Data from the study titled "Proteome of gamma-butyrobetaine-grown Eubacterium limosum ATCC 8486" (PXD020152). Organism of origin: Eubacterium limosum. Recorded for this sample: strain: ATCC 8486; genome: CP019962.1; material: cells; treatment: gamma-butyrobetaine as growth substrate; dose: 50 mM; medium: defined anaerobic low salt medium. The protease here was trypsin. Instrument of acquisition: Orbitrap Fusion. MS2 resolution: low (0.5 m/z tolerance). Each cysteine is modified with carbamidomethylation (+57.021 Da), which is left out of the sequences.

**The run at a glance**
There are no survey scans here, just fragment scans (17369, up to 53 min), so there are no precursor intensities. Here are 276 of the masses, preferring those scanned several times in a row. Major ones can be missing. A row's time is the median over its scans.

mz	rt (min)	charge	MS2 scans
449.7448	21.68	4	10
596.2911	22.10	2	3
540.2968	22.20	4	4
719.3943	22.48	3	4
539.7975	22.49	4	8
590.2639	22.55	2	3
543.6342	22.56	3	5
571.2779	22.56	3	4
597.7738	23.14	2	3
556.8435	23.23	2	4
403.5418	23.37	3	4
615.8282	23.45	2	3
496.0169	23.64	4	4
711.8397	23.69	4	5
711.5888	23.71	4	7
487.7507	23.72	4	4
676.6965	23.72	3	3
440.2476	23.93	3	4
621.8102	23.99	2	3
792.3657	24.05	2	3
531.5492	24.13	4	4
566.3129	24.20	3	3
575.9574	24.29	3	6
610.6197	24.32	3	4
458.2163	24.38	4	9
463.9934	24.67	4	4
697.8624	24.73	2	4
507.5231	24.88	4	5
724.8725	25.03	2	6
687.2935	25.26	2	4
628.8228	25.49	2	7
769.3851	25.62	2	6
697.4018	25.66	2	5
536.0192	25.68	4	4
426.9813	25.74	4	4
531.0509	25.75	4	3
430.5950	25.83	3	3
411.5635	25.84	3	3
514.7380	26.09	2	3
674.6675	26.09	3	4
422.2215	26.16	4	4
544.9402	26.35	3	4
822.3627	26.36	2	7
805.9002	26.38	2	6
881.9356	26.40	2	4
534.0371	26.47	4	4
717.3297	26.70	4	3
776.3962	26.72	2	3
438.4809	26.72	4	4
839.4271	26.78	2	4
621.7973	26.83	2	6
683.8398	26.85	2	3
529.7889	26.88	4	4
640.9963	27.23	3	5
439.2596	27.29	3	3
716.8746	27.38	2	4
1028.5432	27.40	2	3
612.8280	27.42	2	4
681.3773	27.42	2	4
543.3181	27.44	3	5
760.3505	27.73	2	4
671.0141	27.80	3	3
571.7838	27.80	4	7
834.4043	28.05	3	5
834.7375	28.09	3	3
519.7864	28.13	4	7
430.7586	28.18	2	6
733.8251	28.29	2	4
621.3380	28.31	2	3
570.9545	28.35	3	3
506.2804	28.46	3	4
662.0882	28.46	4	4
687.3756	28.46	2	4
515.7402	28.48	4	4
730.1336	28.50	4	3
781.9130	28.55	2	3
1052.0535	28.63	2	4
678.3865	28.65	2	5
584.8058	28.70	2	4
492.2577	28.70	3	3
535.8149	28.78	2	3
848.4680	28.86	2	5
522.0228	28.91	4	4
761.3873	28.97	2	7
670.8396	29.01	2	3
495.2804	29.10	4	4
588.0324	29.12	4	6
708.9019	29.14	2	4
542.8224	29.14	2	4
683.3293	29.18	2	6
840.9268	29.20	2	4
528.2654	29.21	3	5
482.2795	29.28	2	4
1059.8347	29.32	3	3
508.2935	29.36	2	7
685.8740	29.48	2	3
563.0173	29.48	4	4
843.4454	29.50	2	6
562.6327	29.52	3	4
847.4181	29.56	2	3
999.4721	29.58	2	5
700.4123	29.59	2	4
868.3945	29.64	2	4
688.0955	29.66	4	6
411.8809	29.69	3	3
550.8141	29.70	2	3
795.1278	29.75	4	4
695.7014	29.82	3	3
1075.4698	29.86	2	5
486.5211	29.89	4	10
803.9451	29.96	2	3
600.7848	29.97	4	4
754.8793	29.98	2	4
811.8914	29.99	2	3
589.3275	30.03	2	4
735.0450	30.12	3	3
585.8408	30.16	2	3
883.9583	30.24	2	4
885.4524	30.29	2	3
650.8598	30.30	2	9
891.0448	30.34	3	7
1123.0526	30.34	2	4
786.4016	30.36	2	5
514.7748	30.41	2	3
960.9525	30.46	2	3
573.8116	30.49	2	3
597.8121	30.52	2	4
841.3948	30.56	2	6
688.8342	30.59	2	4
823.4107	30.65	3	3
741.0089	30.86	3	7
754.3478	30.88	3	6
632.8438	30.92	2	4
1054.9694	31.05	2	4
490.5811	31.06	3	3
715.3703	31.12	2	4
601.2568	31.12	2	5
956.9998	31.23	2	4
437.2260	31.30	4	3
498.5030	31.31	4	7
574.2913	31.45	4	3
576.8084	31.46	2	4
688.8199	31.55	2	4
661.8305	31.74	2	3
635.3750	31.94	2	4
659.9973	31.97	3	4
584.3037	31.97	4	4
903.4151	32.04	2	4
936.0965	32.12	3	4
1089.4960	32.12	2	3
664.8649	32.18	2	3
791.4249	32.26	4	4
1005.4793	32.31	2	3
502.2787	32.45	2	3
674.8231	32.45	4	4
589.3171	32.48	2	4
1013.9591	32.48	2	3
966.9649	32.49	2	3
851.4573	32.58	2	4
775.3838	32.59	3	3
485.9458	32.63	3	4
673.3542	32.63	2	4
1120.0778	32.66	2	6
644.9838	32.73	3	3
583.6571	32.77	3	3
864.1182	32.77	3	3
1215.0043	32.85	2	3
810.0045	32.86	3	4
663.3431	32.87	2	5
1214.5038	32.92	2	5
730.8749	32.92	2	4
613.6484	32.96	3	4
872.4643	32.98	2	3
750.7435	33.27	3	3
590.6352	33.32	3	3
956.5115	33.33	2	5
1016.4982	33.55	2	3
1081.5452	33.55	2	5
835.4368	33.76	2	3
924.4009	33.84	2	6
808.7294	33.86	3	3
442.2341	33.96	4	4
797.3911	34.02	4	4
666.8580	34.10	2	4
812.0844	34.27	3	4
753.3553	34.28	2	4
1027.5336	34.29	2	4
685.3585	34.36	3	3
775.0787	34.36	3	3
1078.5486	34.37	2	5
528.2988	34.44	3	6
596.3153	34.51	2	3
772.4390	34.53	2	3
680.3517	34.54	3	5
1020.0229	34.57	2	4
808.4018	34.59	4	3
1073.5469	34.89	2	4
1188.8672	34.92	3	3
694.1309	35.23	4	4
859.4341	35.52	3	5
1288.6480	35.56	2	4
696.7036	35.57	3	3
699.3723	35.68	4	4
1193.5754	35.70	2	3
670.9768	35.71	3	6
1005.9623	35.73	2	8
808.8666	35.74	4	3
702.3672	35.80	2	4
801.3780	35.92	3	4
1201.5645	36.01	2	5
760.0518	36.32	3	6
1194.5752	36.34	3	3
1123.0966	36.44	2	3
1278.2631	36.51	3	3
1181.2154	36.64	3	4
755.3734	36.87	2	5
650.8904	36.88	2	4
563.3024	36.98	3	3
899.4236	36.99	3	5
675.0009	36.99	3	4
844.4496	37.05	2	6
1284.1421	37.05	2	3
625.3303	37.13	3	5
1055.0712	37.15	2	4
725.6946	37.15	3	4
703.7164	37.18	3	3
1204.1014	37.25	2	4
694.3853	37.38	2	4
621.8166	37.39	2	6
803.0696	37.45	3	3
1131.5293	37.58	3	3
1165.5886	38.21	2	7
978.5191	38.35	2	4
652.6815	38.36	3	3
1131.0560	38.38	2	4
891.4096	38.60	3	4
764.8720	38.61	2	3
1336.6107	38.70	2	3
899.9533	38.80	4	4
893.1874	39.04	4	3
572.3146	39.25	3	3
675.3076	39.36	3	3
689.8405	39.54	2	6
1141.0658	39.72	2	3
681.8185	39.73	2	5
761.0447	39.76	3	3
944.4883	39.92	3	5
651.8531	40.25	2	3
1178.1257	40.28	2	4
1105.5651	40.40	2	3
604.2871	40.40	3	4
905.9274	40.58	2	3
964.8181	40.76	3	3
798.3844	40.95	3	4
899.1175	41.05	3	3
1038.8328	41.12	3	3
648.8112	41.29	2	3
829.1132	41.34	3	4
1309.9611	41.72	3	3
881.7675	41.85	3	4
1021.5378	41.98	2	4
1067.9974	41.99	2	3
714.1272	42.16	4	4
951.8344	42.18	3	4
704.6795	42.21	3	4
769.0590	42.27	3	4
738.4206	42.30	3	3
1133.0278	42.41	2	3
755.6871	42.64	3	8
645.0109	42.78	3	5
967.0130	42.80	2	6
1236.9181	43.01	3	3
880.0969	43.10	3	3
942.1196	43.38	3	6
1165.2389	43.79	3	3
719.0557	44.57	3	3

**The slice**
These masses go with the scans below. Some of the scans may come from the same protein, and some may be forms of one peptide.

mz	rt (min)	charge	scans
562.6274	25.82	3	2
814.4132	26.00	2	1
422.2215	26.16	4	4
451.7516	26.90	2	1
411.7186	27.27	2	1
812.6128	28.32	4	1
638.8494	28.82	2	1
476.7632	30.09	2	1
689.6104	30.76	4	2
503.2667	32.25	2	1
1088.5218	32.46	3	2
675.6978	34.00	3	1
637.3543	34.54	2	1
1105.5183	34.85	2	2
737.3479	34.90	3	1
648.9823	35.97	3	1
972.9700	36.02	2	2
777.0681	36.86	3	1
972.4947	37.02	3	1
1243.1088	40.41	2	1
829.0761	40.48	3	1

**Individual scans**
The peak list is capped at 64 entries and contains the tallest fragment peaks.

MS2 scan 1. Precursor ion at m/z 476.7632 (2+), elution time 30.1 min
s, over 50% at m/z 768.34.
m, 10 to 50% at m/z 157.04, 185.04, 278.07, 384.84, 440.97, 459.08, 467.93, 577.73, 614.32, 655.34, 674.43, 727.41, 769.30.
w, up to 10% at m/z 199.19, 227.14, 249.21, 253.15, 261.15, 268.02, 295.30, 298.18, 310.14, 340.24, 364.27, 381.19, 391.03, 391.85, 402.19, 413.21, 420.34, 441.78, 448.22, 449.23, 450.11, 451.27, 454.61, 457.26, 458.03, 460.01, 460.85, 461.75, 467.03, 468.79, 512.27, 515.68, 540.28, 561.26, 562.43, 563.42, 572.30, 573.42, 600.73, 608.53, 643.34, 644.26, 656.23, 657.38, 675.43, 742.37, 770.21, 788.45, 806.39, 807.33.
Best match: ALIDVMYK, probability 0.99
Annotated peaks: [(768.34, "y6"), (769.30, "y6 13C"), (185.04, "b2"), (655.34, "y5"), (157.04, "a2"), (384.84, "y6++"), (467.93, "prec-H2O++"), (656.23, "y5 13C"), (298.18, "b3"), (310.14, "y2"), (643.34, "b6"), (788.45, "b7-H2O"), (540.28, "y4"), (413.21, "b4"), (806.39, "b7"), (512.27, "b5"), (644.26, "b6 13C"), (807.33, "b7 13C")]

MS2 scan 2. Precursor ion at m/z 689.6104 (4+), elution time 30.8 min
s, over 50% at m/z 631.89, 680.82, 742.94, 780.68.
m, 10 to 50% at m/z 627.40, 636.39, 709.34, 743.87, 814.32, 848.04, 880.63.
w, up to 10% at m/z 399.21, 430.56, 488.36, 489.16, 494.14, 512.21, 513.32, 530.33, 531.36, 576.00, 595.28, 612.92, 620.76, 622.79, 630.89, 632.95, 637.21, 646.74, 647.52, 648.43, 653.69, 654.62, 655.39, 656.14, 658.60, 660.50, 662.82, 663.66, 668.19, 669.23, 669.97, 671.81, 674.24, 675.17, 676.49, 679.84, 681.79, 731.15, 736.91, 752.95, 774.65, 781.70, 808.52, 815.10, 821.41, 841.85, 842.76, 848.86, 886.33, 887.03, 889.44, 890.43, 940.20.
Best match: VDTTLTSTTGEHLQSPVEIHFTTIK, probability 0.99
Annotated peaks: [(742.94, "b14++ or y20+++"), (780.68, "y21+++"), (848.04, "y23+++"), (709.34, "y19+++"), (814.32, "y22+++"), (636.39, "y11++"), (612.92, "y16+++"), (674.24, "y18-H2O+++"), (530.33, "b5"), (399.21, "b4-H2O"), (531.36, "b5 13C")]

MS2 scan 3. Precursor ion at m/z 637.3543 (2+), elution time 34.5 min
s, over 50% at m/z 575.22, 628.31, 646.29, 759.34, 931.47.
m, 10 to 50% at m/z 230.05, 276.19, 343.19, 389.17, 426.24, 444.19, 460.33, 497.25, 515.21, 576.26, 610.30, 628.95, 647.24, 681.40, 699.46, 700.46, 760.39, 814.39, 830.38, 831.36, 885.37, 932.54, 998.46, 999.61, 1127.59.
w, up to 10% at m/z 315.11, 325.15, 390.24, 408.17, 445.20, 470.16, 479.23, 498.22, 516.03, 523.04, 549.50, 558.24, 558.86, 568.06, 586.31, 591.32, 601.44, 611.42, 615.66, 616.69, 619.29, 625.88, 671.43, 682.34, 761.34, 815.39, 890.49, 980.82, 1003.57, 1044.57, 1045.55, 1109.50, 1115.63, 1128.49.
Best match: SAALTAIADALEK, probability 0.99
Annotated peaks: [(646.29, "y6"), (575.22, "y5"), (931.47, "y9"), (759.34, "y7"), (830.38, "y8"), (699.46, "b8"), (515.21, "b6"), (497.25, "b6-H2O"), (610.30, "b7-H2O"), (760.39, "y7 13C"), (932.54, "y9 13C"), (831.36, "y8 13C"), (681.40, "b8-H2O"), (460.33, "y4"), (998.46, "b11"), (1127.59, "b12"), (647.24, "y6 13C"), (343.19, "b4"), (444.19, "b5"), (426.24, "b5-H2O"), (389.17, "y3"), (576.26, "y5 13C"), (276.19, "y2"), (700.46, "b8 13C"), (230.05, "b3"), (999.61, "b11 13C"), (885.37, "b10"), (814.39, "b9"), (558.24, "y5-NH3 or y11++"), (1115.63, "y11"), (1044.57, "y10"), (549.50, "y11-H2O++"), (611.42, "b7-H2O 13C"), (1128.49, "b12 13C"), (516.03, "b6 13C"), (315.11, "a4"), (1045.55, "y10 13C"), (815.39, "b9 13C"), (390.24, "y3 13C"), (1109.50, "b12-H2O"), (445.20, "b5 13C"), (325.15, "b4-H2O"), (671.43, "a8")]

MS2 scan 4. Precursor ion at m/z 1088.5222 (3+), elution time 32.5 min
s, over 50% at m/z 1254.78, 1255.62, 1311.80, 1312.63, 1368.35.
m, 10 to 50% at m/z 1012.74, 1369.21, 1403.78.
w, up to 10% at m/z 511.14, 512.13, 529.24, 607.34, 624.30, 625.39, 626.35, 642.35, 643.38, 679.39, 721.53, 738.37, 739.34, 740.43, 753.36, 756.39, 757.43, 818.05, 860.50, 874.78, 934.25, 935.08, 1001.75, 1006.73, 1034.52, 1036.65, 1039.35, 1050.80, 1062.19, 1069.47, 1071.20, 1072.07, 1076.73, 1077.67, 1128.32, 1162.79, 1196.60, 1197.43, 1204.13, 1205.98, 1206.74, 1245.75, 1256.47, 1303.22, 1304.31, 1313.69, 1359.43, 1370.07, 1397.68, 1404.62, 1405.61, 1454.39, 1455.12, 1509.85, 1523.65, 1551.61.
Best match: LDQTAINPSEQSIFITHGDCLEDAQYVAK, probability 0.99
Annotated peaks: [(1311.80, "y23++"), (1254.78, "y22++"), (1368.35, "y24++"), (1403.78, "y25++"), (1012.74, "y27+++"), (1454.39, "y26++"), (642.35, "b6"), (756.39, "b7"), (529.24, "b5"), (624.30, "b6-H2O"), (679.39, "y6"), (1245.75, "y22-H2O++"), (1069.47, "b10"), (860.50, "y15++"), (739.34, "b7-NH3"), (643.38, "b6 13C"), (738.37, "b7-H2O"), (1205.98, "y21++"), (1036.65, "y9"), (757.43, "b7 13C")]

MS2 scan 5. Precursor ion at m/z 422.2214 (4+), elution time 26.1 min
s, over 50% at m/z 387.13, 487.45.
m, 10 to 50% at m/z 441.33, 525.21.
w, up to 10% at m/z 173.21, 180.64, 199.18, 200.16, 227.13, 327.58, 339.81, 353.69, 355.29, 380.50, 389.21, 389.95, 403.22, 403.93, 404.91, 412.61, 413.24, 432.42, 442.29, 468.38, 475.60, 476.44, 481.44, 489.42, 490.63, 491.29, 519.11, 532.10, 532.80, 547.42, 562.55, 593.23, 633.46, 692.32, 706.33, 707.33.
Best match: LIGHGDIVGDFSDGKR, probability 0.99
Annotated peaks: [(487.45, "y14+++"), (441.33, "y8++"), (525.21, "y15+++"), (355.29, "y6++"), (199.18, "a2"), (490.63, "y9++"), (706.33, "b7"), (227.13, "b2"), (633.46, "y12++"), (593.23, "b6"), (707.33, "b7 13C")]

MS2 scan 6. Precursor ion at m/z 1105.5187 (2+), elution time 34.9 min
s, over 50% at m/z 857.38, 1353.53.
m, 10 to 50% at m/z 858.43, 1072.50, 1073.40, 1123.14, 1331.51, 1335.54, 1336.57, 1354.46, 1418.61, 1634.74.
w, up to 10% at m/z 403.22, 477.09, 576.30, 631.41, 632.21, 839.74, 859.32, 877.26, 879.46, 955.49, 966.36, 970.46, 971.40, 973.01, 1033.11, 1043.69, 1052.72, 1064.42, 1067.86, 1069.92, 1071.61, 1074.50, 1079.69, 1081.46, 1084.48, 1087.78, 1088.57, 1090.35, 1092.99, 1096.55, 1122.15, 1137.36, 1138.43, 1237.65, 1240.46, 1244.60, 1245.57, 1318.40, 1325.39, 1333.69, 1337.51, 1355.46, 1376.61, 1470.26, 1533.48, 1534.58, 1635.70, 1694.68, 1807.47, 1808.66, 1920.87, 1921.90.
Best match: SFEIVTDSSCNLPEDIIDR, probability 0.99
Annotated peaks: [(857.38, "y7"), (1353.53, "b12"), (858.43, "y7 13C"), (1354.46, "b12 13C"), (1335.54, "b12-H2O"), (1336.57, "b12-H2O 13C"), (1634.74, "y14"), (1331.51, "y11"), (1418.61, "y12"), (1244.60, "y10"), (970.46, "y8"), (1084.48, "y9"), (1920.87, "b17"), (966.36, "b9"), (1245.57, "y10 13C"), (403.22, "y3"), (631.41, "y5"), (1635.70, "y14 13C"), (879.46, "b8"), (1096.55, "prec-H2O++"), (576.30, "b5"), (1240.46, "b11"), (1921.90, "b17 13C"), (477.09, "b4"), (1694.68, "b15"), (971.40, "y8 13C")]

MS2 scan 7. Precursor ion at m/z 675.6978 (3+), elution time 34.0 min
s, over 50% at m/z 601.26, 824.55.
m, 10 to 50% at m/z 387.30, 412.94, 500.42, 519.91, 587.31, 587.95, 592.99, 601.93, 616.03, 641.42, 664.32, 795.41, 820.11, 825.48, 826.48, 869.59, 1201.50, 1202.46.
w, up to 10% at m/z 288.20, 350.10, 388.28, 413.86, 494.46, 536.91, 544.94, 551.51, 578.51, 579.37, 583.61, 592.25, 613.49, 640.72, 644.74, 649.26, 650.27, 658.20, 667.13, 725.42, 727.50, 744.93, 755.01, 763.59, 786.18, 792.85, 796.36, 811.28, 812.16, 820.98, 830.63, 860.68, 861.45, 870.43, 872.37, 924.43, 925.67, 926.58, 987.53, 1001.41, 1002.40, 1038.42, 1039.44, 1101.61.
Best match: GSTHADLIENYPNLLVLR, probability 0.99
Annotated peaks: [(824.55, "y7"), (601.26, "b11++"), (412.94, "y7++"), (825.48, "y7 13C"), (1201.50, "b11"), (387.30, "y3"), (820.11, "b15++"), (869.59, "b16++"), (664.32, "b7-H2O"), (500.42, "y4"), (795.41, "b8"), (616.03, "y10++"), (519.91, "b10++"), (1202.46, "b11 13C"), (1038.42, "b10"), (763.59, "b14++"), (494.46, "y8++"), (288.20, "y2"), (924.43, "b9"), (551.51, "y9++"), (987.53, "y8"), (1039.44, "b10 13C"), (727.50, "y6"), (796.36, "b8 13C"), (613.49, "y5"), (1101.61, "y9"), (388.28, "y3 13C")]

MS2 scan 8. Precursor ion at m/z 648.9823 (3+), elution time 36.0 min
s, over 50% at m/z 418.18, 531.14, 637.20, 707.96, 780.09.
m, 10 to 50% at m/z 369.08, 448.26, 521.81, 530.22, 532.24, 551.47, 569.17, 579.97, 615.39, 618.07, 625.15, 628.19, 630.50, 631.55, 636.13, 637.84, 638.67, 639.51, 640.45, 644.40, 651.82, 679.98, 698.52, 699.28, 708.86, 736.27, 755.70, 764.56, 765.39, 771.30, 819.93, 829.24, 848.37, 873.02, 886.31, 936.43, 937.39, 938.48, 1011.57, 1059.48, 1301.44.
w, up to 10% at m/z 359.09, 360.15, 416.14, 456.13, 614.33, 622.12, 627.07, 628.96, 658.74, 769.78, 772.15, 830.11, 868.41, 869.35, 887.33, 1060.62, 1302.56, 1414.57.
Best match: EAGESIEAVNDWLLENR, probability 0.99
Annotated peaks: [(531.14, "y4"), (707.96, "b13++"), (780.09, "y13++"), (418.18, "y3"), (679.98, "y11++"), (764.56, "b14++"), (886.31, "b9 or b16++"), (532.24, "y4 13C"), (644.40, "y5"), (569.17, "b6-H2O"), (1301.44, "b12"), (873.02, "y15++"), (579.97, "y9++"), (615.39, "y10++"), (829.24, "b15++"), (736.27, "y12++"), (530.22, "y8++"), (819.93, "b15-H2O++"), (1059.48, "y8"), (369.08, "b4-H2O"), (1302.56, "b12 13C"), (1060.62, "y8 13C"), (1414.57, "b13"), (456.13, "b5-H2O")]

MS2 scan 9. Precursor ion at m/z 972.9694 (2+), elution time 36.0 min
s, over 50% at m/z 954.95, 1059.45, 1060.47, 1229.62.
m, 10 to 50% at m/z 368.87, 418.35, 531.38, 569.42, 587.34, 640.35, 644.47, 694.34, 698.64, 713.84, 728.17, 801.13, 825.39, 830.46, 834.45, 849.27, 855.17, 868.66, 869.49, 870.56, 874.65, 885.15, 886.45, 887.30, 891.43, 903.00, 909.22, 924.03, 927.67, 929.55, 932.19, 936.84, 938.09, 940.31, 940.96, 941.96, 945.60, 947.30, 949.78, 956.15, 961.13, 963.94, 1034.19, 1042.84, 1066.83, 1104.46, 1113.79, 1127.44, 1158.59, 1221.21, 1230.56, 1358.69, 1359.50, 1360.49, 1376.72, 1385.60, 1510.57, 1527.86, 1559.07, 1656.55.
The same neutral mass as scan 8, at another charge and at about the same time. Shared peaks include that scan's y3, y4, y5 and y8.
Best match: EAGESIEAVNDWLLENR, probability 0.99
Annotated peaks: [(1059.45, "y8"), (1229.62, "y10"), (1060.47, "y8 13C"), (531.38, "y4"), (1158.59, "y9"), (644.47, "y5"), (1230.56, "y10 13C"), (1358.69, "y11"), (963.94, "prec-H2O++"), (1527.86, "b14"), (587.34, "b6"), (830.46, "y6"), (886.45, "b9"), (418.35, "y3"), (945.60, "y7")]

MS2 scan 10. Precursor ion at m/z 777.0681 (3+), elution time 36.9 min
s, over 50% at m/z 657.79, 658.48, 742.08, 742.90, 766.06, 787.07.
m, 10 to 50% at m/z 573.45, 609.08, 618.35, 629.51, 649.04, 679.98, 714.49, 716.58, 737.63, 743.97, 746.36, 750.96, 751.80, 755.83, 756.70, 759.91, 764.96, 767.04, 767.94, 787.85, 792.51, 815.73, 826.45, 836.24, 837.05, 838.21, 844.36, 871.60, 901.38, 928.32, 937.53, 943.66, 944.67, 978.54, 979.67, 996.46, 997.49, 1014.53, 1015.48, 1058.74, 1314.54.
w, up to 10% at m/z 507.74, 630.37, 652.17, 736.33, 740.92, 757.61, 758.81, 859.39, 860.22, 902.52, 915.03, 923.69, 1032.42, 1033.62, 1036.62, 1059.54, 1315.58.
Best match: VISEASASVGIPDGWIQNLESR picked at isotope +1, probability 0.99
Annotated peaks: [(742.90, "y13++"), (657.79, "y11++"), (1014.53, "b11"), (836.24, "y15++"), (1015.48, "b11 13C"), (746.36, "y6"), (901.38, "b10"), (1058.74, "y20++"), (1314.54, "y11"), (618.35, "y5"), (844.36, "b9"), (714.49, "y12++"), (871.60, "y16++"), (826.45, "b9-H2O"), (859.39, "y7"), (902.52, "b10 13C"), (915.03, "y17++"), (1315.58, "y11 13C"), (507.74, "b11++")]

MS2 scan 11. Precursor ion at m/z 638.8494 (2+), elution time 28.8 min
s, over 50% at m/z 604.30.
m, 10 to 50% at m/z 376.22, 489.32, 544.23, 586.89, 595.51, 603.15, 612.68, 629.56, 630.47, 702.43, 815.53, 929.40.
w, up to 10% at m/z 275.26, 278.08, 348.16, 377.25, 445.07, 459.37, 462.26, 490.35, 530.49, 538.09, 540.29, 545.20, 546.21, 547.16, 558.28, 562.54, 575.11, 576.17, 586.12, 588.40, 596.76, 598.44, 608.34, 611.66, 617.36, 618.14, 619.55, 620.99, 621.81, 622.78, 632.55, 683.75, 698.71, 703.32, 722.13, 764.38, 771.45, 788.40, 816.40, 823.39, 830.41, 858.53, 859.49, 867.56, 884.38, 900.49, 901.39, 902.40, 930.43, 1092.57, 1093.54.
Best match: SPYNLNVLTQK, probability 0.99
Annotated peaks: [(702.43, "y6"), (595.51, "y10++"), (376.22, "y3"), (929.40, "y8"), (815.53, "y7"), (489.32, "y4"), (901.39, "b8"), (1092.57, "y9"), (703.32, "y6 13C"), (462.26, "b4"), (930.43, "y8 13C"), (771.45, "b7-NH3"), (788.40, "b7"), (816.40, "y7 13C"), (884.38, "b8-NH3"), (1093.54, "y9 13C"), (558.28, "b5-NH3"), (348.16, "b3"), (588.40, "y5"), (490.35, "y4 13C"), (377.25, "y3 13C"), (275.26, "y2")]

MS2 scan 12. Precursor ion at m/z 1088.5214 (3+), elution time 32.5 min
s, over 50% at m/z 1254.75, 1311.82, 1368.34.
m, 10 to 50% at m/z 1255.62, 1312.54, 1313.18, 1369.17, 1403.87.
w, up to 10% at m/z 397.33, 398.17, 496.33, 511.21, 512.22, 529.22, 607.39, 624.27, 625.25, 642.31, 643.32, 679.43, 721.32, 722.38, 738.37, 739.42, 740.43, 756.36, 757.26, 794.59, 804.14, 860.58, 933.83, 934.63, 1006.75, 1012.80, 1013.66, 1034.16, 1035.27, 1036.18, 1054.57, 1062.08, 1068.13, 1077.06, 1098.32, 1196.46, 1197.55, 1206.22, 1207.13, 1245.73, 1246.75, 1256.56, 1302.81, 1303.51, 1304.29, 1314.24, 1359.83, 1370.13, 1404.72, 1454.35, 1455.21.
The same precursor as scan 4 and at about the same time. Shared peaks include scan 4's b6, b7, y21++, y22++, y23++, y25++, y26++ and y27+++.
Best match: LDQTAINPSEQSIFITHGDCLEDAQYVAK, probability 0.99
Annotated peaks: [(1311.82, "y23++"), (1254.75, "y22++"), (1368.34, "y24++ or y12"), (1403.87, "y25++"), (1454.35, "y26++"), (1012.80, "y27+++"), (642.31, "b6"), (756.36, "b7"), (529.22, "b5"), (1206.22, "y21++"), (624.27, "b6-H2O"), (739.42, "b7-NH3"), (511.21, "b5-H2O"), (1245.73, "y22-H2O++"), (1034.16, "y18++"), (643.32, "b6 13C"), (1302.81, "y23-H2O++"), (738.37, "b7-H2O"), (757.26, "b7 13C"), (740.43, "b7-NH3 13C")]

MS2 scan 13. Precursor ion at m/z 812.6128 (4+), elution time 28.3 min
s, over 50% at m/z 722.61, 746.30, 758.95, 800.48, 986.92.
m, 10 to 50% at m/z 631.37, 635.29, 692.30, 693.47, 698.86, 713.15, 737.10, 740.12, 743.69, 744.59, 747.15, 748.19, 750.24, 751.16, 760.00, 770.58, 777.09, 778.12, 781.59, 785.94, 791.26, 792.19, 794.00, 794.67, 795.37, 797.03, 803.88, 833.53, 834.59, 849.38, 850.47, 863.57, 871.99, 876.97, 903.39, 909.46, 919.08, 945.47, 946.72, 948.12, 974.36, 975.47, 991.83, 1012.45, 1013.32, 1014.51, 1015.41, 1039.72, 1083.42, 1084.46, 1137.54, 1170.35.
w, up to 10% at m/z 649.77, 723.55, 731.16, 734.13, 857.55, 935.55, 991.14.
Best match: YIMDHSNIPVMGHSDGICHAYVDASADSGK, probability 0.99
Annotated peaks: [(746.30, "b20+++"), (722.61, "b19+++"), (800.48, "b21+++"), (758.95, "y22+++"), (871.99, "b23+++"), (849.38, "y9"), (1012.45, "y10"), (974.36, "b8"), (1083.42, "y11"), (1014.51, "b18++"), (750.24, "y8"), (1137.54, "y22++"), (1013.32, "y10 13C"), (876.97, "y17++"), (833.53, "y16++ or b22+++"), (635.29, "y7"), (850.47, "y9 13C"), (975.47, "b8 13C"), (945.47, "y18++"), (1084.46, "y11 13C"), (751.16, "y8 13C")]

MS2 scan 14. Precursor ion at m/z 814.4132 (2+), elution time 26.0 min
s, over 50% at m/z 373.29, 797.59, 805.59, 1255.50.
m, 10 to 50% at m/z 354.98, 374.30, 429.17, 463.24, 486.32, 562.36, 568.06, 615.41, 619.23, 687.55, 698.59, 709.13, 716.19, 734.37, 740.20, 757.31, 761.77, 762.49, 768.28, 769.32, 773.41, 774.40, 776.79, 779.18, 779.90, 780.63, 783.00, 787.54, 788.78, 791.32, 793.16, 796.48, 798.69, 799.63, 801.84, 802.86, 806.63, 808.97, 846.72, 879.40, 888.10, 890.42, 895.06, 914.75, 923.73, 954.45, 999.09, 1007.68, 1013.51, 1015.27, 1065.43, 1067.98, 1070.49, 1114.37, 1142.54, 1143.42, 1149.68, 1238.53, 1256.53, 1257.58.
Best match: VITDEGGNQVELPEK, probability 0.99
Annotated peaks: [(805.59, "prec-H2O++"), (373.29, "y3"), (1255.50, "b12"), (1256.53, "b12 13C"), (1013.51, "y9 or b10"), (486.32, "y4"), (374.30, "y3 13C"), (1142.54, "b11"), (615.41, "y5 or b6"), (768.28, "b8-H2O"), (1070.49, "y10"), (1238.53, "b12-NH3"), (1143.42, "b11 13C"), (429.17, "b4")]

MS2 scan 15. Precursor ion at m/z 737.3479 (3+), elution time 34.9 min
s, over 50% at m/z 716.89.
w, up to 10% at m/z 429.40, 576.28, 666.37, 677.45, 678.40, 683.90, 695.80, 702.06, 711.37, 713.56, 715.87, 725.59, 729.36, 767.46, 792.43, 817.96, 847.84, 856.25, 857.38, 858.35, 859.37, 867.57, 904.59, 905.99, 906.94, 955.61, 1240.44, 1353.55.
The same neutral mass as scan 6, at another charge and at about the same time. Recurring here: scan 6's b5, b12 and y7.
Best match: SFEIVTDSSCNLPEDIIDR, probability 0.90
Annotated peaks: [(716.89, "b13-H2O++"), (677.45, "b12++ or b6"), (857.38, "y7"), (817.96, "y14++"), (429.40, "y7++"), (576.28, "b5"), (1353.55, "b12")]

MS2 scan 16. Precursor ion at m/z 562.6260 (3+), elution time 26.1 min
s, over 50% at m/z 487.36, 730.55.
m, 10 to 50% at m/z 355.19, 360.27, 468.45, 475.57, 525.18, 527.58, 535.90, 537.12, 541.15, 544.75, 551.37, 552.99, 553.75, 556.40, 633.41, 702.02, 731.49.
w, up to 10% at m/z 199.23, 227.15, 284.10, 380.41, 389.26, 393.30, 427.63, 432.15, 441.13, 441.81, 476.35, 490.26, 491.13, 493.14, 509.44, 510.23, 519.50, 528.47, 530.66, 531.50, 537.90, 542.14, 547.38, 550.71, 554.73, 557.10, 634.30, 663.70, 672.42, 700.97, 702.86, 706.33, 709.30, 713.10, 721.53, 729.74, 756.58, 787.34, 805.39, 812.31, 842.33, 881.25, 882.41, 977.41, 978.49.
The same neutral mass as scan 5, at another charge and at about the same time. The peaks in common include scan 5's b2, b7, y6++, y8++, y12++, y14+++ and y15+++.
Best match: LIGHGDIVGDFSDGKR, probability 0.99
Annotated peaks: [(730.55, "y14++"), (487.36, "y14+++"), (355.19, "y6++"), (525.18, "y15+++"), (633.41, "y12++"), (702.02, "y13++"), (360.27, "y3"), (468.45, "y13+++"), (706.33, "b7"), (709.30, "y6"), (441.13, "y8++"), (881.25, "y8"), (547.38, "y10++"), (977.41, "b10"), (882.41, "y8 13C"), (284.10, "b3"), (805.39, "b8"), (227.15, "b2")]

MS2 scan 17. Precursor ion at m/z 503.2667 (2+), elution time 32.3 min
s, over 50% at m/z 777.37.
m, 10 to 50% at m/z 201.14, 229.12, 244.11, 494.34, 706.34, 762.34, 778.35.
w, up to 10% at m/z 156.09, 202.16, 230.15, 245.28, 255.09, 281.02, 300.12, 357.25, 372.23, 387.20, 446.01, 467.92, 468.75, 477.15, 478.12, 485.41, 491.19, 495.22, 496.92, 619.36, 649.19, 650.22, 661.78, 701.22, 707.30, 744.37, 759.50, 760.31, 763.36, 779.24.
Best match: DIASDFLPK, probability 0.99
Annotated peaks: [(777.37, "y7"), (778.35, "y7 13C"), (201.14, "a2"), (229.12, "b2"), (494.34, "prec-H2O++"), (706.34, "y6"), (244.11, "y2"), (762.34, "b7"), (300.12, "b3"), (707.30, "y6 13C"), (763.36, "b7 13C"), (619.36, "y5"), (744.37, "b7-H2O"), (357.25, "y3"), (387.20, "b4")]

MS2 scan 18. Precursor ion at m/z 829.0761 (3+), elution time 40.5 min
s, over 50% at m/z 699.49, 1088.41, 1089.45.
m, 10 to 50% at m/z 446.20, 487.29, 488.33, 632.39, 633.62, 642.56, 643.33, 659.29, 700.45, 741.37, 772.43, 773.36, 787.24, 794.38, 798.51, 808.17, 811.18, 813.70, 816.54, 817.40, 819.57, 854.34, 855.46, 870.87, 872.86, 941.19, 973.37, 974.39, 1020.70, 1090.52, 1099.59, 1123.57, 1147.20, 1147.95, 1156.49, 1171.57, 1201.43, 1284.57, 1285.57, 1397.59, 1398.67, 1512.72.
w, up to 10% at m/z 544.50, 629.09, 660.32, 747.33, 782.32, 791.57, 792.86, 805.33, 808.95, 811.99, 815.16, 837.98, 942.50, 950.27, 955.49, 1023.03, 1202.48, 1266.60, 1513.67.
Best match: QVDADIVLSDDLIDPEDWGTIR, probability 0.98
Annotated peaks: [(1088.41, "y9"), (699.49, "b13++"), (1089.45, "y9 13C"), (487.29, "y8++"), (973.37, "y8"), (1147.20, "b21-H2O++"), (1284.57, "b12"), (974.39, "y8 13C"), (1020.70, "b18++"), (1201.43, "y10"), (1397.59, "b13"), (1156.49, "b21++"), (446.20, "y4"), (741.37, "b7"), (854.34, "b8"), (632.39, "y5"), (1171.57, "b11"), (816.54, "y14++"), (1099.59, "b20++"), (1285.57, "b12 13C"), (1512.72, "b14"), (1398.67, "b13 13C"), (855.46, "b8 13C"), (872.86, "y15++"), (1202.48, "y10 13C"), (1513.67, "b14 13C"), (747.33, "y6"), (544.50, "y9++"), (805.33, "b15++")]

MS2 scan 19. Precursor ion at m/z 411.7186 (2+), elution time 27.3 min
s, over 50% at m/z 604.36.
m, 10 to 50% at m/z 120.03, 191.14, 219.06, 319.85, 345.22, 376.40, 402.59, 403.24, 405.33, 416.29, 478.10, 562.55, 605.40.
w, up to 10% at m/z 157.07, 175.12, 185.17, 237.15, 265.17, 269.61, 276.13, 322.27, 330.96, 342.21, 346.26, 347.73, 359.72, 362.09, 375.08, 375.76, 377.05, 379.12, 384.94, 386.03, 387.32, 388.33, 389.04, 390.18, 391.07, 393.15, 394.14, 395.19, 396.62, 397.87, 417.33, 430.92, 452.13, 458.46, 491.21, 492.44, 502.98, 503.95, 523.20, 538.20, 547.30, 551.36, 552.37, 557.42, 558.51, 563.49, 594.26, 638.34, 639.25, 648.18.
Best match: AFGMAGIR, probability 0.99
Annotated peaks: [(604.36, "y6"), (191.14, "a2"), (402.59, "prec-H2O++"), (219.06, "b2"), (605.40, "y6 13C"), (345.22, "y3"), (376.40, "y7++"), (416.29, "y4"), (478.10, "b5"), (120.03, "immonium F"), (547.30, "y5"), (276.13, "b3"), (417.33, "y4 13C"), (175.12, "y1"), (157.07, "y1-H2O")]

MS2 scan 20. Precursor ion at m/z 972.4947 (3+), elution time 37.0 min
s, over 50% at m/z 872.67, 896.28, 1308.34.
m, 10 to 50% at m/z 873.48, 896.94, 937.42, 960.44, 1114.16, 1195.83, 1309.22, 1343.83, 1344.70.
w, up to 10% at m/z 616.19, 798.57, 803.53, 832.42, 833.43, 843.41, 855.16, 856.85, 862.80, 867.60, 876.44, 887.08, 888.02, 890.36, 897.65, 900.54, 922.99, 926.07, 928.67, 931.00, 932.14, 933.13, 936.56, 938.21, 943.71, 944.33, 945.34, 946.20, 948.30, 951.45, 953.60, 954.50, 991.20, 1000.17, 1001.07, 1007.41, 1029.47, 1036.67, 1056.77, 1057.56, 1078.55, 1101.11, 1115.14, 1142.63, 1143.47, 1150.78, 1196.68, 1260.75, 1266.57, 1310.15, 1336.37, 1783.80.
Best match: VEAPQYDIILNANENPWDFPEALKK picked at isotope +1, probability 0.90
Annotated peaks: [(872.67, "y22+++"), (896.28, "y23+++"), (1308.34, "y22++"), (1344.70, "y11"), (1343.83, "y23++"), (1195.83, "y20++"), (1114.16, "y19++"), (943.71, "y16++"), (1000.17, "y17++"), (1056.77, "y18++"), (887.08, "y15++"), (832.42, "y7"), (1142.63, "b10"), (803.53, "b7"), (1029.47, "b9"), (1143.47, "b10 13C")]

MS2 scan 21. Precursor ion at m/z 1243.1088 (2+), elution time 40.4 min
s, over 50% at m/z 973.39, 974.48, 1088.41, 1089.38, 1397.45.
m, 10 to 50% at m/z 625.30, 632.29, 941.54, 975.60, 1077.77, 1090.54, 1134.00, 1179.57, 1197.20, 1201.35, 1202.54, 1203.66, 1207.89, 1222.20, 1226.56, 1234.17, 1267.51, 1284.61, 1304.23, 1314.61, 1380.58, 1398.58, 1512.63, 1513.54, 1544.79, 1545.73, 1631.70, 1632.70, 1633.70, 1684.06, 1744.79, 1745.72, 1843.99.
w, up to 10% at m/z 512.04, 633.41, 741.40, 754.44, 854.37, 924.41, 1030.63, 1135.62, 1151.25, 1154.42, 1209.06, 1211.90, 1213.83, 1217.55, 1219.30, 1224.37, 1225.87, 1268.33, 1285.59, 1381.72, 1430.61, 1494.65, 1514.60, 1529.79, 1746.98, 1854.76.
Same neutral mass as scan 18, in a different charge state and at about the same time. Shared peaks include scan 18's b7, b8, b12, b13, b14, y5, y8 and y9.
Best match: QVDADIVLSDDLIDPEDWGTIR, probability 0.90
Annotated peaks: [(1088.41, "y9"), (973.39, "y8"), (1089.38, "y9 13C"), (974.48, "y8 13C"), (1397.45, "b13"), (1398.58, "b13 13C"), (1512.63, "b14"), (1632.70, "y14 13C"), (1513.54, "b14 13C"), (1631.70, "y14"), (1380.58, "b13-NH3"), (1544.79, "y13"), (1744.79, "y15"), (625.30, "b6-NH3"), (1545.73, "y13 13C"), (1284.61, "b12"), (632.29, "y5"), (1267.51, "b12-NH3"), (1314.61, "y11"), (941.54, "b9"), (1234.17, "prec-H2O++"), (854.37, "b8"), (1494.65, "b14-H2O"), (1154.42, "b11-NH3"), (1268.33, "b12-NH3 13C"), (741.40, "b7"), (1285.59, "b12 13C"), (512.04, "b5-NH3"), (924.41, "b9-NH3"), (1381.72, "b13-NH3 13C")]

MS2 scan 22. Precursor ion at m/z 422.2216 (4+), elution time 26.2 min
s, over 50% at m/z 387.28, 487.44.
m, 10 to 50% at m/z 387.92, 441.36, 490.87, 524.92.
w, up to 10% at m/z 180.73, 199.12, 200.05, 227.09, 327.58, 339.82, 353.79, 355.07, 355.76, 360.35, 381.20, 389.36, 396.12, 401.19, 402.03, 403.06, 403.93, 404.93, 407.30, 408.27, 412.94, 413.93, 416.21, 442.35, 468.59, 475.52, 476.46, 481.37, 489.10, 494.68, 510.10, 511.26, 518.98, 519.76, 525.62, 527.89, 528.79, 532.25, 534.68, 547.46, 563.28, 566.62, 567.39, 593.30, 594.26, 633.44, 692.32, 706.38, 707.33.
The same precursor as scan 5 and at about the same time. Shared peaks include that scan's b2, b7, y8++, y9++, y12++, y14+++ and y15+++.
Best match: LIGHGDIVGDFSDGKR, probability 0.99
Annotated peaks: [(487.44, "y14+++"), (441.36, "y8++"), (524.92, "y15+++"), (490.87, "y9++"), (199.12, "a2"), (706.38, "b7"), (227.09, "b2"), (633.44, "y12++")]

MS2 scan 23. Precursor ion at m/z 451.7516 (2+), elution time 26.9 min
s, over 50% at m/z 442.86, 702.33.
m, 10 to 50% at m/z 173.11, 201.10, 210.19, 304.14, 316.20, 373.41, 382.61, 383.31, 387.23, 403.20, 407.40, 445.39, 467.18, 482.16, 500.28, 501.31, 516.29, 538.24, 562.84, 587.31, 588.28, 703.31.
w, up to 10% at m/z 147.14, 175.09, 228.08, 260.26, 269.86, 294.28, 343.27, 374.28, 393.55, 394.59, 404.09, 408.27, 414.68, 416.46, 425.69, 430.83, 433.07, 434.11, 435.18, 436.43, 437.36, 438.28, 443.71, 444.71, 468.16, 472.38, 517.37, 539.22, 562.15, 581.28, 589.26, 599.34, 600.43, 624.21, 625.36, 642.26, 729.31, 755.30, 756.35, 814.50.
Best match: SLDALVER, probability 0.99
Annotated peaks: [(702.33, "y6"), (442.86, "prec-H2O++"), (173.11, "a2"), (703.31, "y6 13C"), (587.31, "y5"), (403.20, "y3"), (201.10, "b2"), (500.28, "b5"), (516.29, "y4"), (588.28, "y5 13C"), (304.14, "y2"), (387.23, "b4"), (482.16, "b5-H2O"), (316.20, "b3"), (501.31, "b5 13C"), (404.09, "y3 13C"), (517.37, "y4 13C"), (599.34, "b6"), (175.09, "y1"), (581.28, "b6-H2O")]

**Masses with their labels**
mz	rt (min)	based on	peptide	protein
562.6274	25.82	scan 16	LIGHGDIVGDFSDGKR	proA
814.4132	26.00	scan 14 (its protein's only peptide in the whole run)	VITDEGGNQVELPEK	Fe/B12 periplasmic-binding domain-containing protein (A0AAC9W4A7) (rests on one peptide)
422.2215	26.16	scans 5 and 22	LIGHGDIVGDFSDGKR	proA
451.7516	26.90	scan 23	SLDALVER	DegV family protein (A0AAC9W1V8)
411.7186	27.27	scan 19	AFGMAGIR	hisC
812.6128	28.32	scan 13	YIMDHSNIPVMGHSDGICHAYVDASADSGK	proA
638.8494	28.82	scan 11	SPYNLNVLTQK	hisC
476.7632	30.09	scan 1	ALIDVMYK	hisC
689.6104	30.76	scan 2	VDTTLTSTTGEHLQSPVEIHFTTIK	SbsA Ig-like domain-containing protein (A0AAC9QUJ0)
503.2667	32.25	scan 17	DIASDFLPK	proA
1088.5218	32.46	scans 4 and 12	LDQTAINPSEQSIFITHGDCLEDAQYVAK	DegV family protein (A0AAC9W1V8)
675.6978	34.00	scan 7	GSTHADLIENYPNLLVLR	hisC
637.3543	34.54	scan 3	SAALTAIADALEK	proA
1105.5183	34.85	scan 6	SFEIVTDSSCNLPEDIIDR	DegV family protein (A0AAC9W1V8)
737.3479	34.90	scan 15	SFEIVTDSSCNLPEDIIDR	DegV family protein (A0AAC9W1V8)
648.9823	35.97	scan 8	EAGESIEAVNDWLLENR	DegV family protein (A0AAC9W1V8)
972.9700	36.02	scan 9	EAGESIEAVNDWLLENR	DegV family protein (A0AAC9W1V8)
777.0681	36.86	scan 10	VISEASASVGIPDGWIQNLESR picked at isotope +1	proA
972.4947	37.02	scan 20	VEAPQYDIILNANENPWDFPEALKK picked at isotope +1	hisC
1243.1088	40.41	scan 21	QVDADIVLSDDLIDPEDWGTIR	SbsA Ig-like domain-containing protein (A0AAC9QUJ0)
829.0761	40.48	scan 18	QVDADIVLSDDLIDPEDWGTIR	SbsA Ig-like domain-containing protein (A0AAC9QUJ0)

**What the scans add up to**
- Scans 1, 7, 11, 19 and 20: 5 peptides of Histidinol-phosphate aminotransferase (hisC, A0ABT5USQ0). These scans cover residues 17-41, 191-208, 213-220, 229-236 and 239-249 of its 350 residues.
- Scans 2, 18 and 21: 2 peptides of SbsA Ig-like domain-containing protein (B2M23_09870, A0AAC9QUJ0). These scans cover residues 94-115 and 132-156 of its 189 residues.
- Scans 3, 5, 10, 13, 16, 17 and 22: 5 peptides of Gamma-glutamyl phosphate reductase (proA, A0AAC9W596). These scans cover residues 24-36, 157-178, 205-234, 261-269 and 401-416 of its 429 residues.
- Scans 4, 6, 8, 9, 12, 15 and 23: 4 peptides of DegV family protein (B2M23_02140, A0AAC9W1V8). These scans cover residues 2-20, 141-157 and 215-251 of its 289 residues.